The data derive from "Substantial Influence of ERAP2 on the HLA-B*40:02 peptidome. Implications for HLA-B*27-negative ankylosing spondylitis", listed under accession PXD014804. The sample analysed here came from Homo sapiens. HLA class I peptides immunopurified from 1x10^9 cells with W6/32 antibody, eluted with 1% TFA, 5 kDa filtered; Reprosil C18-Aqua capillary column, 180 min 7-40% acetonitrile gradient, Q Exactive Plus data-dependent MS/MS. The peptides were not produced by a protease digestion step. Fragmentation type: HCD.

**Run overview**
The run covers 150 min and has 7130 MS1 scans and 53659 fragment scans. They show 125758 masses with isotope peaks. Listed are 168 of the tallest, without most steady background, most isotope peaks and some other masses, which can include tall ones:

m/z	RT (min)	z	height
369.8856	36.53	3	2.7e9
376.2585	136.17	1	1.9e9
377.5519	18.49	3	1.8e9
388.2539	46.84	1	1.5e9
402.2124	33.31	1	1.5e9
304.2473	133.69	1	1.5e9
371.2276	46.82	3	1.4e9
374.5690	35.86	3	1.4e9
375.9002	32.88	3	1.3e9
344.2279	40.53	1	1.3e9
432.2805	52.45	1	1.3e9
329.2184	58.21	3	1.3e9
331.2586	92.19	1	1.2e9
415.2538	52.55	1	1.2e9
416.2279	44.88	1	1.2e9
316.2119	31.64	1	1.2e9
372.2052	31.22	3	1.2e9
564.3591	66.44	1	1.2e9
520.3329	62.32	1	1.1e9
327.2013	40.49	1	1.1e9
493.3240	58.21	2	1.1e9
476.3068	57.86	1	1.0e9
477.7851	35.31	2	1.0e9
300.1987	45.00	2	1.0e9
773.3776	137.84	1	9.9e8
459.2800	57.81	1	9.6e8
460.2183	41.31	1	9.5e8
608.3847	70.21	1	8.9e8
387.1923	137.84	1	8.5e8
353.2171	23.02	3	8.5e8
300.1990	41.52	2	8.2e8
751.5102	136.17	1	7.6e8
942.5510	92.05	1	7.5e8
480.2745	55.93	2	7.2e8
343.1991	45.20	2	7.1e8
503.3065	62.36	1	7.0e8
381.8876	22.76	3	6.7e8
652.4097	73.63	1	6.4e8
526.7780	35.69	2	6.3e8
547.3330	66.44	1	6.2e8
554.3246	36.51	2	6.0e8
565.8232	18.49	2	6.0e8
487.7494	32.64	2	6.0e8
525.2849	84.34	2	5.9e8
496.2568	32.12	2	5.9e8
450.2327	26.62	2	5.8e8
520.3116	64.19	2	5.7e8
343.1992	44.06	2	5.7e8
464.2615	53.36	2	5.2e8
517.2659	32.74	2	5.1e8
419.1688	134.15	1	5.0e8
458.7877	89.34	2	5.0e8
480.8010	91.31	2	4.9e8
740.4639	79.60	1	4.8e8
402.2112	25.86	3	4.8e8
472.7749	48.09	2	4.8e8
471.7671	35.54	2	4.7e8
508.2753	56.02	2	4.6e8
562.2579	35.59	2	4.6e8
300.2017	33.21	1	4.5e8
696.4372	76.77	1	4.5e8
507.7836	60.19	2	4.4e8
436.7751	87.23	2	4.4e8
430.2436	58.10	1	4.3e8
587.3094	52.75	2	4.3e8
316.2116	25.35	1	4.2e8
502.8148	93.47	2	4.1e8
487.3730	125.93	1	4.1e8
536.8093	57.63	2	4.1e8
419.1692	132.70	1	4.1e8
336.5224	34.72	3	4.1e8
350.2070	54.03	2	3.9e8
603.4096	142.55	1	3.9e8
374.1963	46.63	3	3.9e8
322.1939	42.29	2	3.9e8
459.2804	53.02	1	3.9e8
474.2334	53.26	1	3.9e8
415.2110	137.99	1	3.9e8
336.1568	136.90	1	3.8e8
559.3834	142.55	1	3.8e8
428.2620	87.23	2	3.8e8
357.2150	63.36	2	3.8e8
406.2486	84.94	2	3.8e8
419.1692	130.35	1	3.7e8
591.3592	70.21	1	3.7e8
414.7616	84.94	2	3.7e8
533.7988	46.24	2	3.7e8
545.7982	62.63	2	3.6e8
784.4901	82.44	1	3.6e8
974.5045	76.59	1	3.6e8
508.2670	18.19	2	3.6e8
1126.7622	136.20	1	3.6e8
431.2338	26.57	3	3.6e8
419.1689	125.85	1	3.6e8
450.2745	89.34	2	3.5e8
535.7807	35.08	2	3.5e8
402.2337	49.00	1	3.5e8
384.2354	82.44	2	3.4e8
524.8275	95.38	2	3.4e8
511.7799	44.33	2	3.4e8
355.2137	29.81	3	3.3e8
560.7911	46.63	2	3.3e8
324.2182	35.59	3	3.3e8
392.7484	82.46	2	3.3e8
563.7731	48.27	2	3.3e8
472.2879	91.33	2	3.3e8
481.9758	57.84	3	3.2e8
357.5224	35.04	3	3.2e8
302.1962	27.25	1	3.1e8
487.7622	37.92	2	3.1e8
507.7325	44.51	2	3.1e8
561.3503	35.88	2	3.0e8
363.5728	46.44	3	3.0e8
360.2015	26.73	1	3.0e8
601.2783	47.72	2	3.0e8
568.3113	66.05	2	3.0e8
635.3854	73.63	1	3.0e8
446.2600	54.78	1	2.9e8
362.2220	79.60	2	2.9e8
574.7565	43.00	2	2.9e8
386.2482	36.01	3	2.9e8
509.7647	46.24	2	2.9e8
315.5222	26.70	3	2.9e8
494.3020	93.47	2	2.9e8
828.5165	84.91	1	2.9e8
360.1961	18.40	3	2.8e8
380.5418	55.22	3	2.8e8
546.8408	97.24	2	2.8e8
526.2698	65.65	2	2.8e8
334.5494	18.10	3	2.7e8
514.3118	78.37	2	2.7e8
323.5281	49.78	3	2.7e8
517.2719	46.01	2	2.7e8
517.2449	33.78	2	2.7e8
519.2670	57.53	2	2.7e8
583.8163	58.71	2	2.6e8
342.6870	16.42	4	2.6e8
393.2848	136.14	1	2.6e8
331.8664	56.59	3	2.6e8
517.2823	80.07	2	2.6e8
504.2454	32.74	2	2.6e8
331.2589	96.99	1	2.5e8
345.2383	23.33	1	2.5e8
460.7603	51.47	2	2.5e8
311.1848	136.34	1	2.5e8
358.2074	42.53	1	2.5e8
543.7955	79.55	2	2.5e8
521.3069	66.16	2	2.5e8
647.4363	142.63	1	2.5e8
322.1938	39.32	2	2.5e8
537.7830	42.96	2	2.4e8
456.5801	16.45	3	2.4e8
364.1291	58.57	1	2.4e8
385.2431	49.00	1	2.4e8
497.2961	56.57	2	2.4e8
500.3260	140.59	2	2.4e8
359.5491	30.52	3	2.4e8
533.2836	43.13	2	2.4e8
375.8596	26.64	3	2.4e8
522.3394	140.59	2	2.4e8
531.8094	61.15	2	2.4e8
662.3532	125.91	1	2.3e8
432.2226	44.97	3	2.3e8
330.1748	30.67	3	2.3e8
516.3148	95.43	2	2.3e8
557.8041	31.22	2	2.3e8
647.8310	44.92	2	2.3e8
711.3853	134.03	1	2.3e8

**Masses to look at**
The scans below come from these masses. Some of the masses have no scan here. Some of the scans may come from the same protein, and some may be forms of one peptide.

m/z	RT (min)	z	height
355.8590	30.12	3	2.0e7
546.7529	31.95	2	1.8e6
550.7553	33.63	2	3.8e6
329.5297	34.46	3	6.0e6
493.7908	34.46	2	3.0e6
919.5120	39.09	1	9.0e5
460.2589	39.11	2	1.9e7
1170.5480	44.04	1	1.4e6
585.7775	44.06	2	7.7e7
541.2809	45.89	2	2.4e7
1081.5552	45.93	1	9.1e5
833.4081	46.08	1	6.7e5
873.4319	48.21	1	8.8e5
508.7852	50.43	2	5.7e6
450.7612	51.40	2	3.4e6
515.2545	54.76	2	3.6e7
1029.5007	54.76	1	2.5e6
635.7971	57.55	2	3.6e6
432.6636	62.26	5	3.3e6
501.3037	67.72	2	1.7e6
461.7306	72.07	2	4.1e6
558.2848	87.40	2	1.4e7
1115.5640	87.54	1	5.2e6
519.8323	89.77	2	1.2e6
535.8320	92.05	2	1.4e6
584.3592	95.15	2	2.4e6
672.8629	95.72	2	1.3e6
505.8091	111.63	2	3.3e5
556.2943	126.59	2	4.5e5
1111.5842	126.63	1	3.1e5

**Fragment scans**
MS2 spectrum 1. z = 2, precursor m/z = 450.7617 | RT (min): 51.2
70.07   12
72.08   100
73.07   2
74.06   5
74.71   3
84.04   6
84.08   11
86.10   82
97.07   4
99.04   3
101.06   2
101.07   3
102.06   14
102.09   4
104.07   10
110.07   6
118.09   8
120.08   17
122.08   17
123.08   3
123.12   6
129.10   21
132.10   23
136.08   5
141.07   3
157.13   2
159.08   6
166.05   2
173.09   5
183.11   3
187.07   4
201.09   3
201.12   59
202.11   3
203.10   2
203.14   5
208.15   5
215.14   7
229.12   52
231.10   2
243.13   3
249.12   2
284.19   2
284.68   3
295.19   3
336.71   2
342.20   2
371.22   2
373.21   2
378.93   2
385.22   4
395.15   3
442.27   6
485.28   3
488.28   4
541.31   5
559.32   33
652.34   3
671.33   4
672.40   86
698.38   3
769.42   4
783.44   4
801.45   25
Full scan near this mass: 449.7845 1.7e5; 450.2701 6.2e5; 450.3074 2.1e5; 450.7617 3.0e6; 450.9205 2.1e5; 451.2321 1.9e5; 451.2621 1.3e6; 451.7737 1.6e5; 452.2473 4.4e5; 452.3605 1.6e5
Proposed peptides:
  VEIAREAL [0.99]
Peak annotations: 72.08: imm V, 84.04: imm E-H2O, 86.10: imm L/I, 102.06: imm E, 132.10: y1, 173.09: internal EA-CO, 201.09: internal EA, 201.12: a2, 203.14: y2, 229.12: b2, 336.71: y6++, 342.20: b3, 385.22: b7++, 488.28: y4, 541.31: y5-H2O, 559.32: y5, 672.40: y6, 698.38: b6, 769.42: b7, 783.44: y7-H2O, 801.45: y7

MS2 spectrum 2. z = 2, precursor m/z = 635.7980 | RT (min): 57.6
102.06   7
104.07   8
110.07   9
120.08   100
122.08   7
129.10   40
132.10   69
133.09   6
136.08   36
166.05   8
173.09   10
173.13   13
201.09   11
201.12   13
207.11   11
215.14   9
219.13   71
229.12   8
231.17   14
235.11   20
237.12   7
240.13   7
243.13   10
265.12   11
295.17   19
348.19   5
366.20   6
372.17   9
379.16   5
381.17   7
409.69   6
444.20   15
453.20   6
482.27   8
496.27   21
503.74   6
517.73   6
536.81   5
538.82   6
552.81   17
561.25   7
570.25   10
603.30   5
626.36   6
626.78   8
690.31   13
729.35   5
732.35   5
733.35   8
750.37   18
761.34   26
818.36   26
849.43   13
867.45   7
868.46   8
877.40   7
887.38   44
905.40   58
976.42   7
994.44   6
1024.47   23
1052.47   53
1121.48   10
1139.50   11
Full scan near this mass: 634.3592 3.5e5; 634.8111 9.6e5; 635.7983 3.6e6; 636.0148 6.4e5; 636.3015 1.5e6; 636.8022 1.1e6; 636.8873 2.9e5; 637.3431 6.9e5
Proposed peptides:
  RESESTAGSFSL [0.99]
Peak annotations: 102.06: imm E, 120.08: imm F, 132.10: y1, 173.09: internal TA, 201.12: y2-H2O, 207.11: internal SF-CO, 219.13: y2, 235.11: internal SF, 348.19: y3-H2O, 366.20: y3, 372.17: b7-H2O++, 379.16: internal GSFS, 381.17: b7++, 409.69: b8++, 444.20: b9-H2O++, 453.20: b9++, 517.73: b10-H2O++, 561.25: b11-H2O++, 570.25: b11++, 690.31: b6, 733.35: a7, 761.34: b7, 818.36: b8, 877.40: a9, 887.38: b9-H2O, 905.40: b9, 1024.47: a10, 1052.47: b10, 1121.48: b11-H2O, 1139.50: b11

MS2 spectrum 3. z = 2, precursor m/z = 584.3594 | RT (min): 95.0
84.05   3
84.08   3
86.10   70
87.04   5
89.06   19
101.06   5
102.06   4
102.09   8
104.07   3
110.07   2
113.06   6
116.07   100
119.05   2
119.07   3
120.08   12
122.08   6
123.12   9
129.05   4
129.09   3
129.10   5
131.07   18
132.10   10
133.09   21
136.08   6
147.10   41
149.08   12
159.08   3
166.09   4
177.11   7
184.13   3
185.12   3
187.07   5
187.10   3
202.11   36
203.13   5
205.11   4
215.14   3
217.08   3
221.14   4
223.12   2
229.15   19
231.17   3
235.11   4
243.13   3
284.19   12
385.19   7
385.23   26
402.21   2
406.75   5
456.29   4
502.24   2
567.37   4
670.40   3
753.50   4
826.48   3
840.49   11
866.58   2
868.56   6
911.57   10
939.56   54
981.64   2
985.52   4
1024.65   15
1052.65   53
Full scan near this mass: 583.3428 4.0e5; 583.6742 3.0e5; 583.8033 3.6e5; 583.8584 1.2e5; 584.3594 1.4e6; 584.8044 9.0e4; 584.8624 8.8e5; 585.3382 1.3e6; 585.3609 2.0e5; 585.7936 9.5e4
Proposed peptides:
  GEITLRGLVLP [0.98]
Peak annotations: 84.05: imm E-H2O, 86.10: imm L/I, 102.06: imm E, 116.07: y1, 159.08: a2, 187.07: b2, 215.14: internal IT, 229.15: y2, 243.13: internal EI, 670.40: b6, 840.49: b8, 868.56: y8, 911.57: a9, 939.56: b9, 981.64: y9, 1024.65: a10, 1052.65: b10

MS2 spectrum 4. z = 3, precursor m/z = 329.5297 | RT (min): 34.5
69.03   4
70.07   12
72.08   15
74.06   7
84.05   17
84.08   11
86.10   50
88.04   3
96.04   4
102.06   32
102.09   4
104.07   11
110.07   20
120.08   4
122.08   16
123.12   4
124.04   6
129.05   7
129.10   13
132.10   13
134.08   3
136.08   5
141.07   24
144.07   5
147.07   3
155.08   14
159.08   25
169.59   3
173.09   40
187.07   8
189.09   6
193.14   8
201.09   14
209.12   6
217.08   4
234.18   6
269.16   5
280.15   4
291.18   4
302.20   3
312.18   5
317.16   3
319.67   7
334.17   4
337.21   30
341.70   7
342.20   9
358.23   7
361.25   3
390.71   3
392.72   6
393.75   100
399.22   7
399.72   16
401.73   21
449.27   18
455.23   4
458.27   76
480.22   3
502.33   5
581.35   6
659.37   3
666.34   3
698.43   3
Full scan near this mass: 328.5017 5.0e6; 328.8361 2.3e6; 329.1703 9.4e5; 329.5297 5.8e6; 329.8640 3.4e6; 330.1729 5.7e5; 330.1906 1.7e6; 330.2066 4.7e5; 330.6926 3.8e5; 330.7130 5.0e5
Proposed peptides:
  AEAGRLRTL [0.99]
Peak annotations: 74.06: imm T, 84.05: imm E-H2O, 86.10: imm L/I, 102.06: imm E, 132.10: y1, 173.09: a2, 201.09: b2, 358.23: y6++, 393.75: y7++, 449.27: y8-H2O++, 458.27: y8++, 502.33: y4, 698.43: y6-NH3

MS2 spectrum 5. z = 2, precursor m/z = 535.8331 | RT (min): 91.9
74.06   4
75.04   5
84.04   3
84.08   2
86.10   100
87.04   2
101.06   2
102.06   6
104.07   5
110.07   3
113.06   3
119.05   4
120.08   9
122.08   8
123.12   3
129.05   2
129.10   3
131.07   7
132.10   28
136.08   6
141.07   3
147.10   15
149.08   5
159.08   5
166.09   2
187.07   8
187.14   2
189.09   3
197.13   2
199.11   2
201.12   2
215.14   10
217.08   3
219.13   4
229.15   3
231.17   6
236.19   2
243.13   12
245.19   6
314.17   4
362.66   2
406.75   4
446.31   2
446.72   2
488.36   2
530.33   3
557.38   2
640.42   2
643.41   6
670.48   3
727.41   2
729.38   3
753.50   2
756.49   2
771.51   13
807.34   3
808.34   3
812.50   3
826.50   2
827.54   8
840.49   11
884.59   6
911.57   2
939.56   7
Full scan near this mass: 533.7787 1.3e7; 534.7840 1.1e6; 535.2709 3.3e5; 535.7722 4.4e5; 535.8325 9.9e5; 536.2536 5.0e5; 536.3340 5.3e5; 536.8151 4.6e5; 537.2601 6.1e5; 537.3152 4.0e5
Compared with scan 3, this peptide measures about 97.05 Da lighter. The peaks in common include that scan's b2, b8 and b9. Moved by the same mass: scan 3's y2 to 132.10 (y1 here), y8 to 771.51 (y7 here), y9 to 884.59 (y8 here).
Proposed peptides:
  GEITLRGLVL [0.99]
Peak annotations: 74.06: imm T, 84.04: imm E-H2O, 86.10: imm L/I, 102.06: imm E, 132.10: y1, 159.08: a2, 187.07: b2, 187.14: internal IT-CO, 197.13: internal IT-H2O, 215.14: internal IT, 231.17: y2, 243.13: internal EI, 557.38: y5, 727.41: b7, 753.50: y7-H2O, 771.51: y7, 812.50: a8, 840.49: b8, 884.59: y8, 911.57: a9, 939.56: b9

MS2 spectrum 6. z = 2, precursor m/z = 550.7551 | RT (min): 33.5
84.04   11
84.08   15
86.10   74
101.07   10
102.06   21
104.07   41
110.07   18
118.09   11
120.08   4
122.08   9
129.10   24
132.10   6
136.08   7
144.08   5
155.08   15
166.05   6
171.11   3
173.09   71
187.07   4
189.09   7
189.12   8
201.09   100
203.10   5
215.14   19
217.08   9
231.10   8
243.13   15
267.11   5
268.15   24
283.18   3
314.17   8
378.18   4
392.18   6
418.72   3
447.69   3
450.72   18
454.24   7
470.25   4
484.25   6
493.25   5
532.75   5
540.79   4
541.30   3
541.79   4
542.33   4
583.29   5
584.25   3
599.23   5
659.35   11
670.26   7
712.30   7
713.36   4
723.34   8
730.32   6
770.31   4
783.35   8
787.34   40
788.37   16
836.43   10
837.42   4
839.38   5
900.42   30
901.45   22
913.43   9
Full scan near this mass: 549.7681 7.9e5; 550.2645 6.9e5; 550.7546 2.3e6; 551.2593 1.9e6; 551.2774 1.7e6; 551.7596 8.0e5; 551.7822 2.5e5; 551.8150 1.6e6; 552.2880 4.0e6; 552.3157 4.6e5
Proposed peptides:
  AELGM[Oxidation]EHQAV [0.99]
Peak annotations: 84.04: imm E-H2O, 86.10: imm L/I, 101.07: imm Q, 102.06: imm E, 110.07: imm H, 118.09: y1, 171.11: y2-H2O, 173.09: a2, 189.12: y2, 201.09: b2, 215.14: internal EL-CO, 243.13: internal EL, 267.11: internal EH, 314.17: b3, 418.72: y8-CH4SO++, 447.69: b8-H2O++, 450.72: y8++, 454.24: y4, 583.29: y5, 712.30: y6-H2O, 723.34: y7-CH4SO, 730.32: y6, 787.34: y7, 836.43: y8-CH4SO, 900.42: y8

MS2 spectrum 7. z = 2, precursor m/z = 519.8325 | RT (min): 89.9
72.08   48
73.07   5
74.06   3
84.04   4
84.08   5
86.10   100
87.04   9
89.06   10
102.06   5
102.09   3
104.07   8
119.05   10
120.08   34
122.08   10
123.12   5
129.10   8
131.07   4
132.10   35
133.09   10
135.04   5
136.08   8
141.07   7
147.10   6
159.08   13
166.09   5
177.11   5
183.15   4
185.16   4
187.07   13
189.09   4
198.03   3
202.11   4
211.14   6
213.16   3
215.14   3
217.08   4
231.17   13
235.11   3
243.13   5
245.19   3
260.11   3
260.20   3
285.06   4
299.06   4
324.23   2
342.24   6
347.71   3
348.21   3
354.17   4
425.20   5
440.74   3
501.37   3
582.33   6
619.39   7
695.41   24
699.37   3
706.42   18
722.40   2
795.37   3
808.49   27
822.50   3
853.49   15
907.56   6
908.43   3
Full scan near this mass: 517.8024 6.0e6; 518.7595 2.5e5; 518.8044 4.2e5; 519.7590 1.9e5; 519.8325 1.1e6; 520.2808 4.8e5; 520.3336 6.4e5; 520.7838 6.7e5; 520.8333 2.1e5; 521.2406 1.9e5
Proposed peptides:
  [Gln->pyro-Glu]-QEIAILKKL [0.60]
  KDQPIILVL [0.20]
  none of these [0.20]
The fragments do not clearly separate these candidates.
Peak annotations for the first candidate: 84.04: a1, 84.08: imm K-NH3, 86.10: imm L/I, 102.06: imm E, 132.10: y1, 260.20: y2, 354.17: b3, 425.20: b4, 501.37: y4, 907.56: b8

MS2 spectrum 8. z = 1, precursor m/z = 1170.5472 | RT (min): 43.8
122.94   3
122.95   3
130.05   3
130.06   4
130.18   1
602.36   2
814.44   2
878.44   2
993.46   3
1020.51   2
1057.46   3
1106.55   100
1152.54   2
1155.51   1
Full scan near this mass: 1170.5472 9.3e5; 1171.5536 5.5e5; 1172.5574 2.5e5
Proposed peptides:
  YEM[Oxidation]EVSQRL [0.90]
Peak annotations: 602.36: y5, 814.44: y7-CH4SO, 878.44: y7, 1106.55: prec-CH4SO, 1152.54: prec-H2O

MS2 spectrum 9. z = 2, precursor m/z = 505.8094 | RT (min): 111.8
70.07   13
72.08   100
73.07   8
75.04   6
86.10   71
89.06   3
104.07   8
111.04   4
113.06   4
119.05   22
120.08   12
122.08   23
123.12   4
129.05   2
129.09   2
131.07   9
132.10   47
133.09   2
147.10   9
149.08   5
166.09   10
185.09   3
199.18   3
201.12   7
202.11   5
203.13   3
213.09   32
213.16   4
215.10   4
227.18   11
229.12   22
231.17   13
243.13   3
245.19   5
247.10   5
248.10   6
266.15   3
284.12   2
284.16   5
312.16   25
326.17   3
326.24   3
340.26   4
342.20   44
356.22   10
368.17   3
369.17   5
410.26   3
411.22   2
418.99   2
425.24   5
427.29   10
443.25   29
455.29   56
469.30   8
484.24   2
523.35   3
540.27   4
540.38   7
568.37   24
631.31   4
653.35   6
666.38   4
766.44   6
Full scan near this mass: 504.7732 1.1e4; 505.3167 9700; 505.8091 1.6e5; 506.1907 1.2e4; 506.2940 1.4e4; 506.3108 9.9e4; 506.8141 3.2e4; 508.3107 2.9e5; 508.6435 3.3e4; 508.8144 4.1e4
Proposed peptides:
  VEILIPDVL [0.99]
Peak annotations: 70.07: imm P, 72.08: imm V, 86.10: imm L/I, 132.10: y1, 185.09: internal PD-CO, 199.18: internal IL-CO, 201.12: a2, 213.09: internal PD, 213.16: y2-H2O, 215.10: internal DV, 227.18: internal IL, 229.12: b2, 231.17: y2, 243.13: internal EI, 312.16: internal PDV, 326.17: internal IPD, 340.26: internal ILI, 342.20: b3, 356.22: internal EIL, 425.24: y4-H2O, 427.29: a4, 443.25: y4, 455.29: b4, 469.30: internal EILI, 540.38: a5, 568.37: b5

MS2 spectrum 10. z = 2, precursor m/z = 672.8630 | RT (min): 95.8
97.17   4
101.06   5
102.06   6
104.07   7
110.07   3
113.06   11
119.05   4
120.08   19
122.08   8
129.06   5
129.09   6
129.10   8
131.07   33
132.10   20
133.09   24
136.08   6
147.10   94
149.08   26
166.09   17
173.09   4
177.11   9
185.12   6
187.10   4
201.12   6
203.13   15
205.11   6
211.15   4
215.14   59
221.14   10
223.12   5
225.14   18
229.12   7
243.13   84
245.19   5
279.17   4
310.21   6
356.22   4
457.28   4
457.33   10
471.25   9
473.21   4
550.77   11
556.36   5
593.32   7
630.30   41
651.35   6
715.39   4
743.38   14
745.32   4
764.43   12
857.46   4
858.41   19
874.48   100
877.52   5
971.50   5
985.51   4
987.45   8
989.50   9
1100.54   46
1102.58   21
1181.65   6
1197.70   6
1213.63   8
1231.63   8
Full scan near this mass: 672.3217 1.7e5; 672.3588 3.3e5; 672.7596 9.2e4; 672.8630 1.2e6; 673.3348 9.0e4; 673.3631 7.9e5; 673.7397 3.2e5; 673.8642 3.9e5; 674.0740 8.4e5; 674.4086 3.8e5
Proposed peptides:
  IELDPRFNDIL [0.99]
Peak annotations: 102.06: imm E, 120.08: imm F, 132.10: y1, 201.12: internal LD-CO, 215.14: a2, 229.12: internal LD, 243.13: b2, 245.19: y2, 356.22: b3, 471.25: b4, 550.77: b9++, 630.30: internal PRFND, 743.38: internal PRFNDI, 874.48: y7, 971.50: y8-H2O, 985.51: b8, 989.50: y8, 1100.54: b9, 1102.58: y9, 1213.63: b10, 1231.63: y10

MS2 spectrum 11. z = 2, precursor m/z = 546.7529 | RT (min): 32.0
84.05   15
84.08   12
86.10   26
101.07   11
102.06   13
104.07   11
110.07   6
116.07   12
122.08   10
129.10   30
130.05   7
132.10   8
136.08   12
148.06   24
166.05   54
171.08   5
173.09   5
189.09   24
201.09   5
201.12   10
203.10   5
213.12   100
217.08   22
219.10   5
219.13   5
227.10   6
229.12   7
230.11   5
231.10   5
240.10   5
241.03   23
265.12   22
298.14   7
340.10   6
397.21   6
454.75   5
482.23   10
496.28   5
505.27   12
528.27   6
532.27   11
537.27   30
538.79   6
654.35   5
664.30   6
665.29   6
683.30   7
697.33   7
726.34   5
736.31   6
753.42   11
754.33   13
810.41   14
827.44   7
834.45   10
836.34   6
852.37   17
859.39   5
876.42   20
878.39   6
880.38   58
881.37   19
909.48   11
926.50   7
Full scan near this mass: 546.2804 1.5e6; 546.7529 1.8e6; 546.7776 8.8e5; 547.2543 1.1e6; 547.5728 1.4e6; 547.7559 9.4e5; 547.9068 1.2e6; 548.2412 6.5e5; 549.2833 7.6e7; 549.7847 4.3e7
Proposed peptides:
  SEYDRTQPP [0.45]
  none of these [0.55]
Peak annotations: 84.05: imm E-H2O, 101.07: imm Q, 102.06: imm E, 116.07: y1, 136.08: imm Y, 189.09: a2, 213.12: y2, 217.08: b2, 859.39: y7-NH3, 876.42: y7, 880.38: b7

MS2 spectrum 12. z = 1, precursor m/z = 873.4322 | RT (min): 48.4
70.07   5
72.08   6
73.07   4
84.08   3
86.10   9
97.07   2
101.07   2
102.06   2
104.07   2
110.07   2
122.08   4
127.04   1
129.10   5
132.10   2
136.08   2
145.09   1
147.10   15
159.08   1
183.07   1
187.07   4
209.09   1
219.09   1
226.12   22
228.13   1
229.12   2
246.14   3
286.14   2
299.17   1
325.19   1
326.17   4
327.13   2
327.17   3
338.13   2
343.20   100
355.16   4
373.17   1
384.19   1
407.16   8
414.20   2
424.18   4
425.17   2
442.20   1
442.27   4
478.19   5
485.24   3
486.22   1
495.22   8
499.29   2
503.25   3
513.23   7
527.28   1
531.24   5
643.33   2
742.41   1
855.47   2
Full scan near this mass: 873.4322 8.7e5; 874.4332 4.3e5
Proposed peptides:
  GESASVPQV [0.99]
Peak annotations: 70.07: imm P, 72.08: imm V, 101.07: imm Q, 102.06: imm E, 159.08: a2, 187.07: b2, 226.12: internal PQ, 228.13: y2-H2O, 246.14: y2, 325.19: y3-H2O, 327.13: b4-H2O, 343.20: y3, 442.27: y4, 503.25: a6, 513.23: b6-H2O, 531.24: b6

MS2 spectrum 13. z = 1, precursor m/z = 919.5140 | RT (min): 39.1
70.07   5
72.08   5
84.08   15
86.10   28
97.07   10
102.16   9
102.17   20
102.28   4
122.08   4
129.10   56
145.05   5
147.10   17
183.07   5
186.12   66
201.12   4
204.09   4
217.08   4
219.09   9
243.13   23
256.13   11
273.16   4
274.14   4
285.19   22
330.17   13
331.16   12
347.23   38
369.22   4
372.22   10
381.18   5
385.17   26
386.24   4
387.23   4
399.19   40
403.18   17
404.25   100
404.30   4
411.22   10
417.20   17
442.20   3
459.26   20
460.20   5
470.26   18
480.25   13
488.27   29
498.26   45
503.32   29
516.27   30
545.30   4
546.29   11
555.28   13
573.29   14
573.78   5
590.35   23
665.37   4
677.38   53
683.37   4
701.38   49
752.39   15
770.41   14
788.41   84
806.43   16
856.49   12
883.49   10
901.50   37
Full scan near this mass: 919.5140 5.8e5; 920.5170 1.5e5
Proposed peptides:
  IESSVGKSL [0.99]
Peak annotations: 72.08: imm V, 84.08: imm K-NH3, 86.10: imm L/I, 186.12: internal GK, 201.12: y2-H2O, 217.08: internal ES, 243.13: b2, 256.13: internal SSV-H2O, 273.16: internal GKS, 274.14: internal SSV, 285.19: internal VGK, 330.17: b3, 331.16: internal SSVG, 347.23: y3, 372.22: internal SVGK, 386.24: y4-H2O, 387.23: y4-NH3, 399.19: b4-H2O, 403.18: internal ESSV, 404.25: y4, 417.20: b4, 488.27: a5, 498.26: b5-H2O, 503.32: y5, 516.27: b5, 545.30: a6, 555.28: b6-H2O, 573.29: b6, 590.35: y6, 677.38: y7, 683.37: b7-H2O, 701.38: b7, 770.41: b8-H2O, 788.41: b8, 806.43: y8, 901.50: prec-H2O

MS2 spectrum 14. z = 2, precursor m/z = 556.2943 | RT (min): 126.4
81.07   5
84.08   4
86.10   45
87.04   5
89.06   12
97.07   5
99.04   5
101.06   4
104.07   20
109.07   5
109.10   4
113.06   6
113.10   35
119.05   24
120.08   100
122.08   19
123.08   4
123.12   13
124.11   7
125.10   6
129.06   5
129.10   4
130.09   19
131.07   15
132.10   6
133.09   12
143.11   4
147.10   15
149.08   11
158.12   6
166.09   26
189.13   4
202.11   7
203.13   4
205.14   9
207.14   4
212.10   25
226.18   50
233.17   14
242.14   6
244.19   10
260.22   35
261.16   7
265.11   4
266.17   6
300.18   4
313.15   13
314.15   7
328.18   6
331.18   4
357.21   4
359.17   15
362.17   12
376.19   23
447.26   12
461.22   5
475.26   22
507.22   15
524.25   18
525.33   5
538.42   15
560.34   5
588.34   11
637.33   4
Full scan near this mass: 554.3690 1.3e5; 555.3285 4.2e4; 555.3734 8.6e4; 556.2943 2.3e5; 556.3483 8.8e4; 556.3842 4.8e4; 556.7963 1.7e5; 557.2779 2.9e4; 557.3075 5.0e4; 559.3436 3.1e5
Proposed peptides:
  IFDVLPNFF [0.99]
Peak annotations: 86.10: imm L/I, 120.08: imm F, 166.09: y1, 233.17: a2, 261.16: b2, 313.15: y2, 328.18: internal DVL, 359.17: internal PNF, 362.17: internal FDV, 376.19: b3, 447.26: a4, 475.26: b4, 507.22: y4-NH3, 524.25: y4, 560.34: a5, 588.34: b5, 637.33: y5

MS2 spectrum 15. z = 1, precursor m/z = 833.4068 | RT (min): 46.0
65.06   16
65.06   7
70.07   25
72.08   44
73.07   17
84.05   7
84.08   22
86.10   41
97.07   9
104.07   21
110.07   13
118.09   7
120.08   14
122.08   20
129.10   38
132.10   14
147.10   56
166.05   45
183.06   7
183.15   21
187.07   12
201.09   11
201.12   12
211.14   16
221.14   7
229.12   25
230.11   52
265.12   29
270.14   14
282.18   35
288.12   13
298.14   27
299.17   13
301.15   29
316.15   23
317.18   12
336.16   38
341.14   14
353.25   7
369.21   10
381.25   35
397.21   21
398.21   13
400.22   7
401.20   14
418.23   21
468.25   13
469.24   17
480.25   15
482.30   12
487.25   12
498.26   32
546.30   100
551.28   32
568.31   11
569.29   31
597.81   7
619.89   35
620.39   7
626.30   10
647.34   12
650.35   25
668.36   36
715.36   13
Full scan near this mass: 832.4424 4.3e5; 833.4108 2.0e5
Proposed peptides:
  GETPIAVM[Oxidation] [0.99]
Peak annotations: 70.07: imm P, 72.08: imm V, 84.05: imm E-H2O, 86.10: imm L/I, 166.05: y1, 187.07: b2, 201.12: y2-CH4SO, 265.12: y2, 282.18: internal PIA, 288.12: b3, 336.16: y3, 381.25: internal PIAV, 480.25: b5-H2O, 482.30: y5-CH4SO, 498.26: b5, 546.30: y5, 551.28: b6-H2O, 569.29: b6, 647.34: y6, 650.35: b7-H2O, 668.36: b7

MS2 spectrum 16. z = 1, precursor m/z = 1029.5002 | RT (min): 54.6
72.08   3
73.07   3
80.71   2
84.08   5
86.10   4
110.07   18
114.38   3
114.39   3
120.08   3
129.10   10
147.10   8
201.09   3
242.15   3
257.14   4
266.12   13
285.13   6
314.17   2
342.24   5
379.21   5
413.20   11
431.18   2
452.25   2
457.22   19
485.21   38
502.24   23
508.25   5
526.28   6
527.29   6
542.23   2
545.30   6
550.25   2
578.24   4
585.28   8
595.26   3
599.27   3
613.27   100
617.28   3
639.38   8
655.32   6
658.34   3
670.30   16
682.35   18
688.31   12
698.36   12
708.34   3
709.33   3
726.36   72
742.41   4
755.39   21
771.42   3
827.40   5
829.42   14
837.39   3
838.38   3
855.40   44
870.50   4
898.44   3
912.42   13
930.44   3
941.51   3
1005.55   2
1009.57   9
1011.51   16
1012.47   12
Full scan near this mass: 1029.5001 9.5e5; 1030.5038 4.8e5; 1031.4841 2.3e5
Proposed peptides:
  AEFHQIEGV [0.99]
Peak annotations: 72.08: imm V, 86.10: imm L/I, 110.07: imm H, 120.08: imm F, 201.09: b2, 242.15: internal QI, 257.14: internal FH-CO, 266.12: internal HQ, 285.13: internal FH, 379.21: internal HQI, 413.20: internal FHQ, 457.22: a4, 485.21: b4, 508.25: internal HQIE, 526.28: internal FHQI, 527.29: y5-H2O, 542.23: internal EFHQ, 545.30: y5, 585.28: a5, 595.26: b5-H2O, 613.27: b5, 682.35: y6, 698.36: a6, 708.34: b6-H2O, 709.33: b6-NH3, 726.36: b6, 827.40: a7, 829.42: y7, 837.39: b7-H2O, 838.38: b7-NH3, 855.40: b7, 912.42: b8, 1012.47: prec-NH3

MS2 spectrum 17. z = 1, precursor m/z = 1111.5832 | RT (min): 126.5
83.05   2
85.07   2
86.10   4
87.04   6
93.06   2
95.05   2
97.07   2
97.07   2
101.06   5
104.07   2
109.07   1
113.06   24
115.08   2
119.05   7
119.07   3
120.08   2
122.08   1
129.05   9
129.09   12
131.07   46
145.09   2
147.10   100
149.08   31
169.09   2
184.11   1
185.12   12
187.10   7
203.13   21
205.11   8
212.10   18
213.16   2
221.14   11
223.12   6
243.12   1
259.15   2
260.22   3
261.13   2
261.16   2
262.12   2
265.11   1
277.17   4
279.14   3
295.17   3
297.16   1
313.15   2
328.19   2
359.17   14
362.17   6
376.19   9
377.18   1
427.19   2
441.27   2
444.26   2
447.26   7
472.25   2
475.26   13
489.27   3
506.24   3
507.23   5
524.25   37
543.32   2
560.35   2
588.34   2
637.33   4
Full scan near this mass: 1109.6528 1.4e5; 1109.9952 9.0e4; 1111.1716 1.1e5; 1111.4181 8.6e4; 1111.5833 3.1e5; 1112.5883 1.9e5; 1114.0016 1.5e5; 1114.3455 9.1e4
The same neutral mass as scan 14, at another charge and at about the same time. The peaks in common include scan 14's b2, b3, b4, b5, y2, y4 and y5.
Proposed peptides:
  IFDVLPNFF [0.99]
Peak annotations: 86.10: imm L/I, 120.08: imm F, 261.16: b2, 313.15: y2, 376.19: b3, 427.19: y3, 447.26: a4, 475.26: b4, 506.24: y4-H2O, 507.23: y4-NH3, 524.25: y4, 560.35: a5, 588.34: b5, 637.33: y5

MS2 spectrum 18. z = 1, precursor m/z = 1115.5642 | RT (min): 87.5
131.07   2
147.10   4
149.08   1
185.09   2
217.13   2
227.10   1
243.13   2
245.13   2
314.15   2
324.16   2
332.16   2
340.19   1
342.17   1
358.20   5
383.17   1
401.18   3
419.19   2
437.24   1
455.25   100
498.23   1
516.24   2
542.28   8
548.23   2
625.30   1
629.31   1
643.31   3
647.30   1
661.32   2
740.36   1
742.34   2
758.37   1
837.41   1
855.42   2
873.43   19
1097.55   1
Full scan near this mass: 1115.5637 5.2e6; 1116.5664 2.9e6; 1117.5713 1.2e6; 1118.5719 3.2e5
Proposed peptides:
  IEPFSSPPEL [0.99]
Peak annotations: 185.09: internal SP, 217.13: internal PF-CO, 227.10: internal EP, 243.13: b2, 245.13: internal PF, 314.15: internal PFS-H2O, 324.16: internal PPE, 332.16: internal PFS, 340.19: b3, 358.20: y3, 419.19: internal PFSS, 437.24: y4-H2O, 455.25: y4, 516.24: internal PFSSP, 542.28: y5, 629.31: y6, 643.31: b6-H2O, 661.32: b6, 740.36: b7-H2O, 758.37: b7, 837.41: b8-H2O, 855.42: b8, 873.43: y8, 1097.55: prec-H2O

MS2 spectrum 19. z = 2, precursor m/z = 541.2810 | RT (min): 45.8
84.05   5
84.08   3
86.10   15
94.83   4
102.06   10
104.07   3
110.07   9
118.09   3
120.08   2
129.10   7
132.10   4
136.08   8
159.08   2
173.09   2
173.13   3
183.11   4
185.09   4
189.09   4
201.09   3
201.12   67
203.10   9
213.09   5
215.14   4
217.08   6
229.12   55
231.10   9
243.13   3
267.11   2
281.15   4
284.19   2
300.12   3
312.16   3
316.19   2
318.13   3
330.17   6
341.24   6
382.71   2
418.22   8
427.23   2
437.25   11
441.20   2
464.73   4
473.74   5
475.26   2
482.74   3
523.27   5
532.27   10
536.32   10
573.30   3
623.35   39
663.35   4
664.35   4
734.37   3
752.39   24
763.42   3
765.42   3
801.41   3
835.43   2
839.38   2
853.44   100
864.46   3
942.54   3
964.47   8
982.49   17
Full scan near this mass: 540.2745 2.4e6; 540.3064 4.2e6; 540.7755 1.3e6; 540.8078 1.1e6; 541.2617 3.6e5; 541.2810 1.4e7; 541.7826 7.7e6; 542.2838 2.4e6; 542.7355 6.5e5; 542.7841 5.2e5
Proposed peptides:
  VETESVRYV [0.99]
Peak annotations: 84.05: imm E-H2O, 102.06: imm E, 118.09: y1, 136.08: imm Y, 189.09: internal ES-CO, 201.12: a2, 203.10: internal ET-CO, 213.09: internal ET-H2O, 217.08: internal ES, 229.12: b2, 231.10: internal ET, 281.15: y2, 300.12: internal TES-H2O, 312.16: b3-H2O, 318.13: internal TES, 330.17: b3, 418.22: y7-H2O++, 427.23: y7++, 437.25: y3, 441.20: b4-H2O, 473.74: b8-H2O++, 482.74: b8++, 532.27: prec-H2O++, 536.32: y4, 623.35: y5, 752.39: y6, 801.41: b7, 835.43: y7-H2O, 853.44: y7, 964.47: b8, 982.49: y8

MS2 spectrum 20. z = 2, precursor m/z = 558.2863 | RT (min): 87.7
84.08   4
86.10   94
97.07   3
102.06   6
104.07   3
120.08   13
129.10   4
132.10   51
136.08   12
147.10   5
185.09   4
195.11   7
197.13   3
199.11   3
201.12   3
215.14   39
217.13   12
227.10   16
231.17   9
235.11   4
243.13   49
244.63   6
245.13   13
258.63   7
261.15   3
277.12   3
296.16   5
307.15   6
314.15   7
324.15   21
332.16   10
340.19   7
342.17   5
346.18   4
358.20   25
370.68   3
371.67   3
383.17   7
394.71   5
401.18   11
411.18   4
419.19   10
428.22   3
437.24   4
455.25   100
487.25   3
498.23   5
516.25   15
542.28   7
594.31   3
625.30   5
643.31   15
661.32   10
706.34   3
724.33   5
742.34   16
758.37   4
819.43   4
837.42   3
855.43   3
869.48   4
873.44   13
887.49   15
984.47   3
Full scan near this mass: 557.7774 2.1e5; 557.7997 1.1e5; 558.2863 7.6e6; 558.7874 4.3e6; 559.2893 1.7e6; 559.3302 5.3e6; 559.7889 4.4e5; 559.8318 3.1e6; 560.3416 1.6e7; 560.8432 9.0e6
Same neutral mass as scan 18, in a different charge state and at about the same time. Recurring here: that scan's b3, b6, b7, b8, y3, y4, y5 and y8.
Proposed peptides:
  IEPFSSPPEL [0.99]
Peak annotations: 86.10: imm L/I, 102.06: imm E, 120.08: imm F, 132.10: y1, 185.09: internal SP, 195.11: internal PP, 199.11: internal EP-CO, 215.14: a2, 217.13: internal PF-CO, 227.10: internal EP, 235.11: internal FS, 243.13: b2, 245.13: internal PF, 261.15: y2, 314.15: internal PFS-H2O, 324.15: internal PPE, 332.16: internal PFS, 340.19: b3, 358.20: y3, 411.18: internal SPPE, 419.19: internal PFSS, 437.24: y4-H2O, 455.25: y4, 487.25: b4, 516.25: internal PFSSP, 542.28: y5, 643.31: b6-H2O, 661.32: b6, 758.37: b7, 837.42: b8-H2O, 855.43: b8, 873.44: y8, 984.47: b9

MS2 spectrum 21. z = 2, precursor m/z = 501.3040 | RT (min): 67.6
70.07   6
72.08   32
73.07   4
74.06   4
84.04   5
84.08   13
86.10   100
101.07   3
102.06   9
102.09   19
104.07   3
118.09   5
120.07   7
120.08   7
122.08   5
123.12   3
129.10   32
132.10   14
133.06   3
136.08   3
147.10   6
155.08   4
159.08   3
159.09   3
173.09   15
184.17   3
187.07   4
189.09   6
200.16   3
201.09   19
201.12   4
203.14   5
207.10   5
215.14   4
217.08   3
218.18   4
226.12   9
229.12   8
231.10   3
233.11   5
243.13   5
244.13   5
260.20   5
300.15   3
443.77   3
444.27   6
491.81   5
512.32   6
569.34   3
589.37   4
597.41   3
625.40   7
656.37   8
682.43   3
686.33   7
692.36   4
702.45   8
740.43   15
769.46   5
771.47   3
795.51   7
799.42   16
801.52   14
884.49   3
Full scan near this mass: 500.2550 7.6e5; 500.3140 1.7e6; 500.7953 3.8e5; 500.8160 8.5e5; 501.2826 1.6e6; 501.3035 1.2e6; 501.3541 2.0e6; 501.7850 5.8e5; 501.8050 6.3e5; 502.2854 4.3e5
Proposed peptides:
  AEVIRILST [0.99]
Peak annotations: 72.08: imm V, 74.06: imm T, 84.04: imm E-H2O, 86.10: imm L/I, 102.06: y1-H2O, 120.07: y1, 173.09: a2, 189.09: y2-H2O, 201.09: b2, 201.12: internal LS, 207.10: y2, 229.12: internal EV, 300.15: b3, 569.34: b5, 589.37: y5, 682.43: b6, 702.45: y6, 795.51: b7, 801.52: y7

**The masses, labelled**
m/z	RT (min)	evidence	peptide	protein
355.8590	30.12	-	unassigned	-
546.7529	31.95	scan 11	SEYDRTQPP (only a guess)	PKP4, if the peptide is right
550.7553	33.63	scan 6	AELGM[Oxidation]EHQAV	FARSA
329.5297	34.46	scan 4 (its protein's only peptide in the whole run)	AEAGRLRTL	CCDC88B (rests on one peptide)
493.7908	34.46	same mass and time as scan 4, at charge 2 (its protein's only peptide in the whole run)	AEAGRLRTL	CCDC88B (rests on one peptide)
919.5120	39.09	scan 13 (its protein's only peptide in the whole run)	IESSVGKSL	IPMK (rests on one peptide)
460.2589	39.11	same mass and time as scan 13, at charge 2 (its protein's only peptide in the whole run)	IESSVGKSL	IPMK (rests on one peptide)
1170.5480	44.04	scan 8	YEM[Oxidation]EVSQRL	LONP2
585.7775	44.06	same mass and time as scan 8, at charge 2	YEM[Oxidation]EVSQRL	LONP2
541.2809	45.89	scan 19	VETESVRYV	ARCN1
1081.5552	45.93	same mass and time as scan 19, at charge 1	VETESVRYV	ARCN1
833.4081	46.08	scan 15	GETPIAVM[Oxidation]	RFX3 (or a close relative)
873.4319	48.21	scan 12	GESASVPQV	RIMBP3 (or a close relative)
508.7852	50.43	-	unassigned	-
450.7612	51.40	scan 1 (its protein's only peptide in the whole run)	VEIAREAL	DNAJB14 (rests on one peptide)
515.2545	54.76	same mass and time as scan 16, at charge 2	AEFHQIEGV	FARSA
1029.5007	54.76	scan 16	AEFHQIEGV	FARSA
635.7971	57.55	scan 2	RESESTAGSFSL	LCK
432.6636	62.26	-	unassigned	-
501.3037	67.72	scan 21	AEVIRILST	ACACA
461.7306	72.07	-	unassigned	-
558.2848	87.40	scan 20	IEPFSSPPEL	ELOB
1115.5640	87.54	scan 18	IEPFSSPPEL	ELOB
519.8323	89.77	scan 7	[Gln->pyro-Glu]-QEIAILKKL (uncertain)	CAMKK2 (or a close relative), if the peptide is right
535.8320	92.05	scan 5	GEITLRGLVL	LONP2
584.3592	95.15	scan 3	GEITLRGLVLP	LONP2
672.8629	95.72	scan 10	IELDPRFNDIL	CSNK2A1 (or a close relative)
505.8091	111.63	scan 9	VEILIPDVL	RFX3 (or a close relative)
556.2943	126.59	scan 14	IFDVLPNFF	ACACA
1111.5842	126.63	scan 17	IFDVLPNFF	ACACA

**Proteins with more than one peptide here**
- Scans 3, 5 and 8: 3 peptides of Lon protease homolog 2, peroxisomal (LONP2, Q86WA8). These scans cover residues 643-651 and 769-779 of its 852 residues.
- Scans 6 and 16: 2 peptides of Phenylalanine--tRNA ligase alpha subunit (FARSA, Q9Y285). These scans cover residues 28-37 and 368-376 of its 508 residues.
- Scans 9 and 15: 2 peptides of Transcription factor RFX3 (RFX3, P48380). These scans cover residues 440-448 and 647-654 of its 749 residues. Each could also come from a close relative.
- Scans 14, 17 and 21: 2 peptides of Acetyl-CoA carboxylase 1 (ACACA, Q13085). These scans cover residues 1130-1138 and 2332-2340 of its 2346 residues.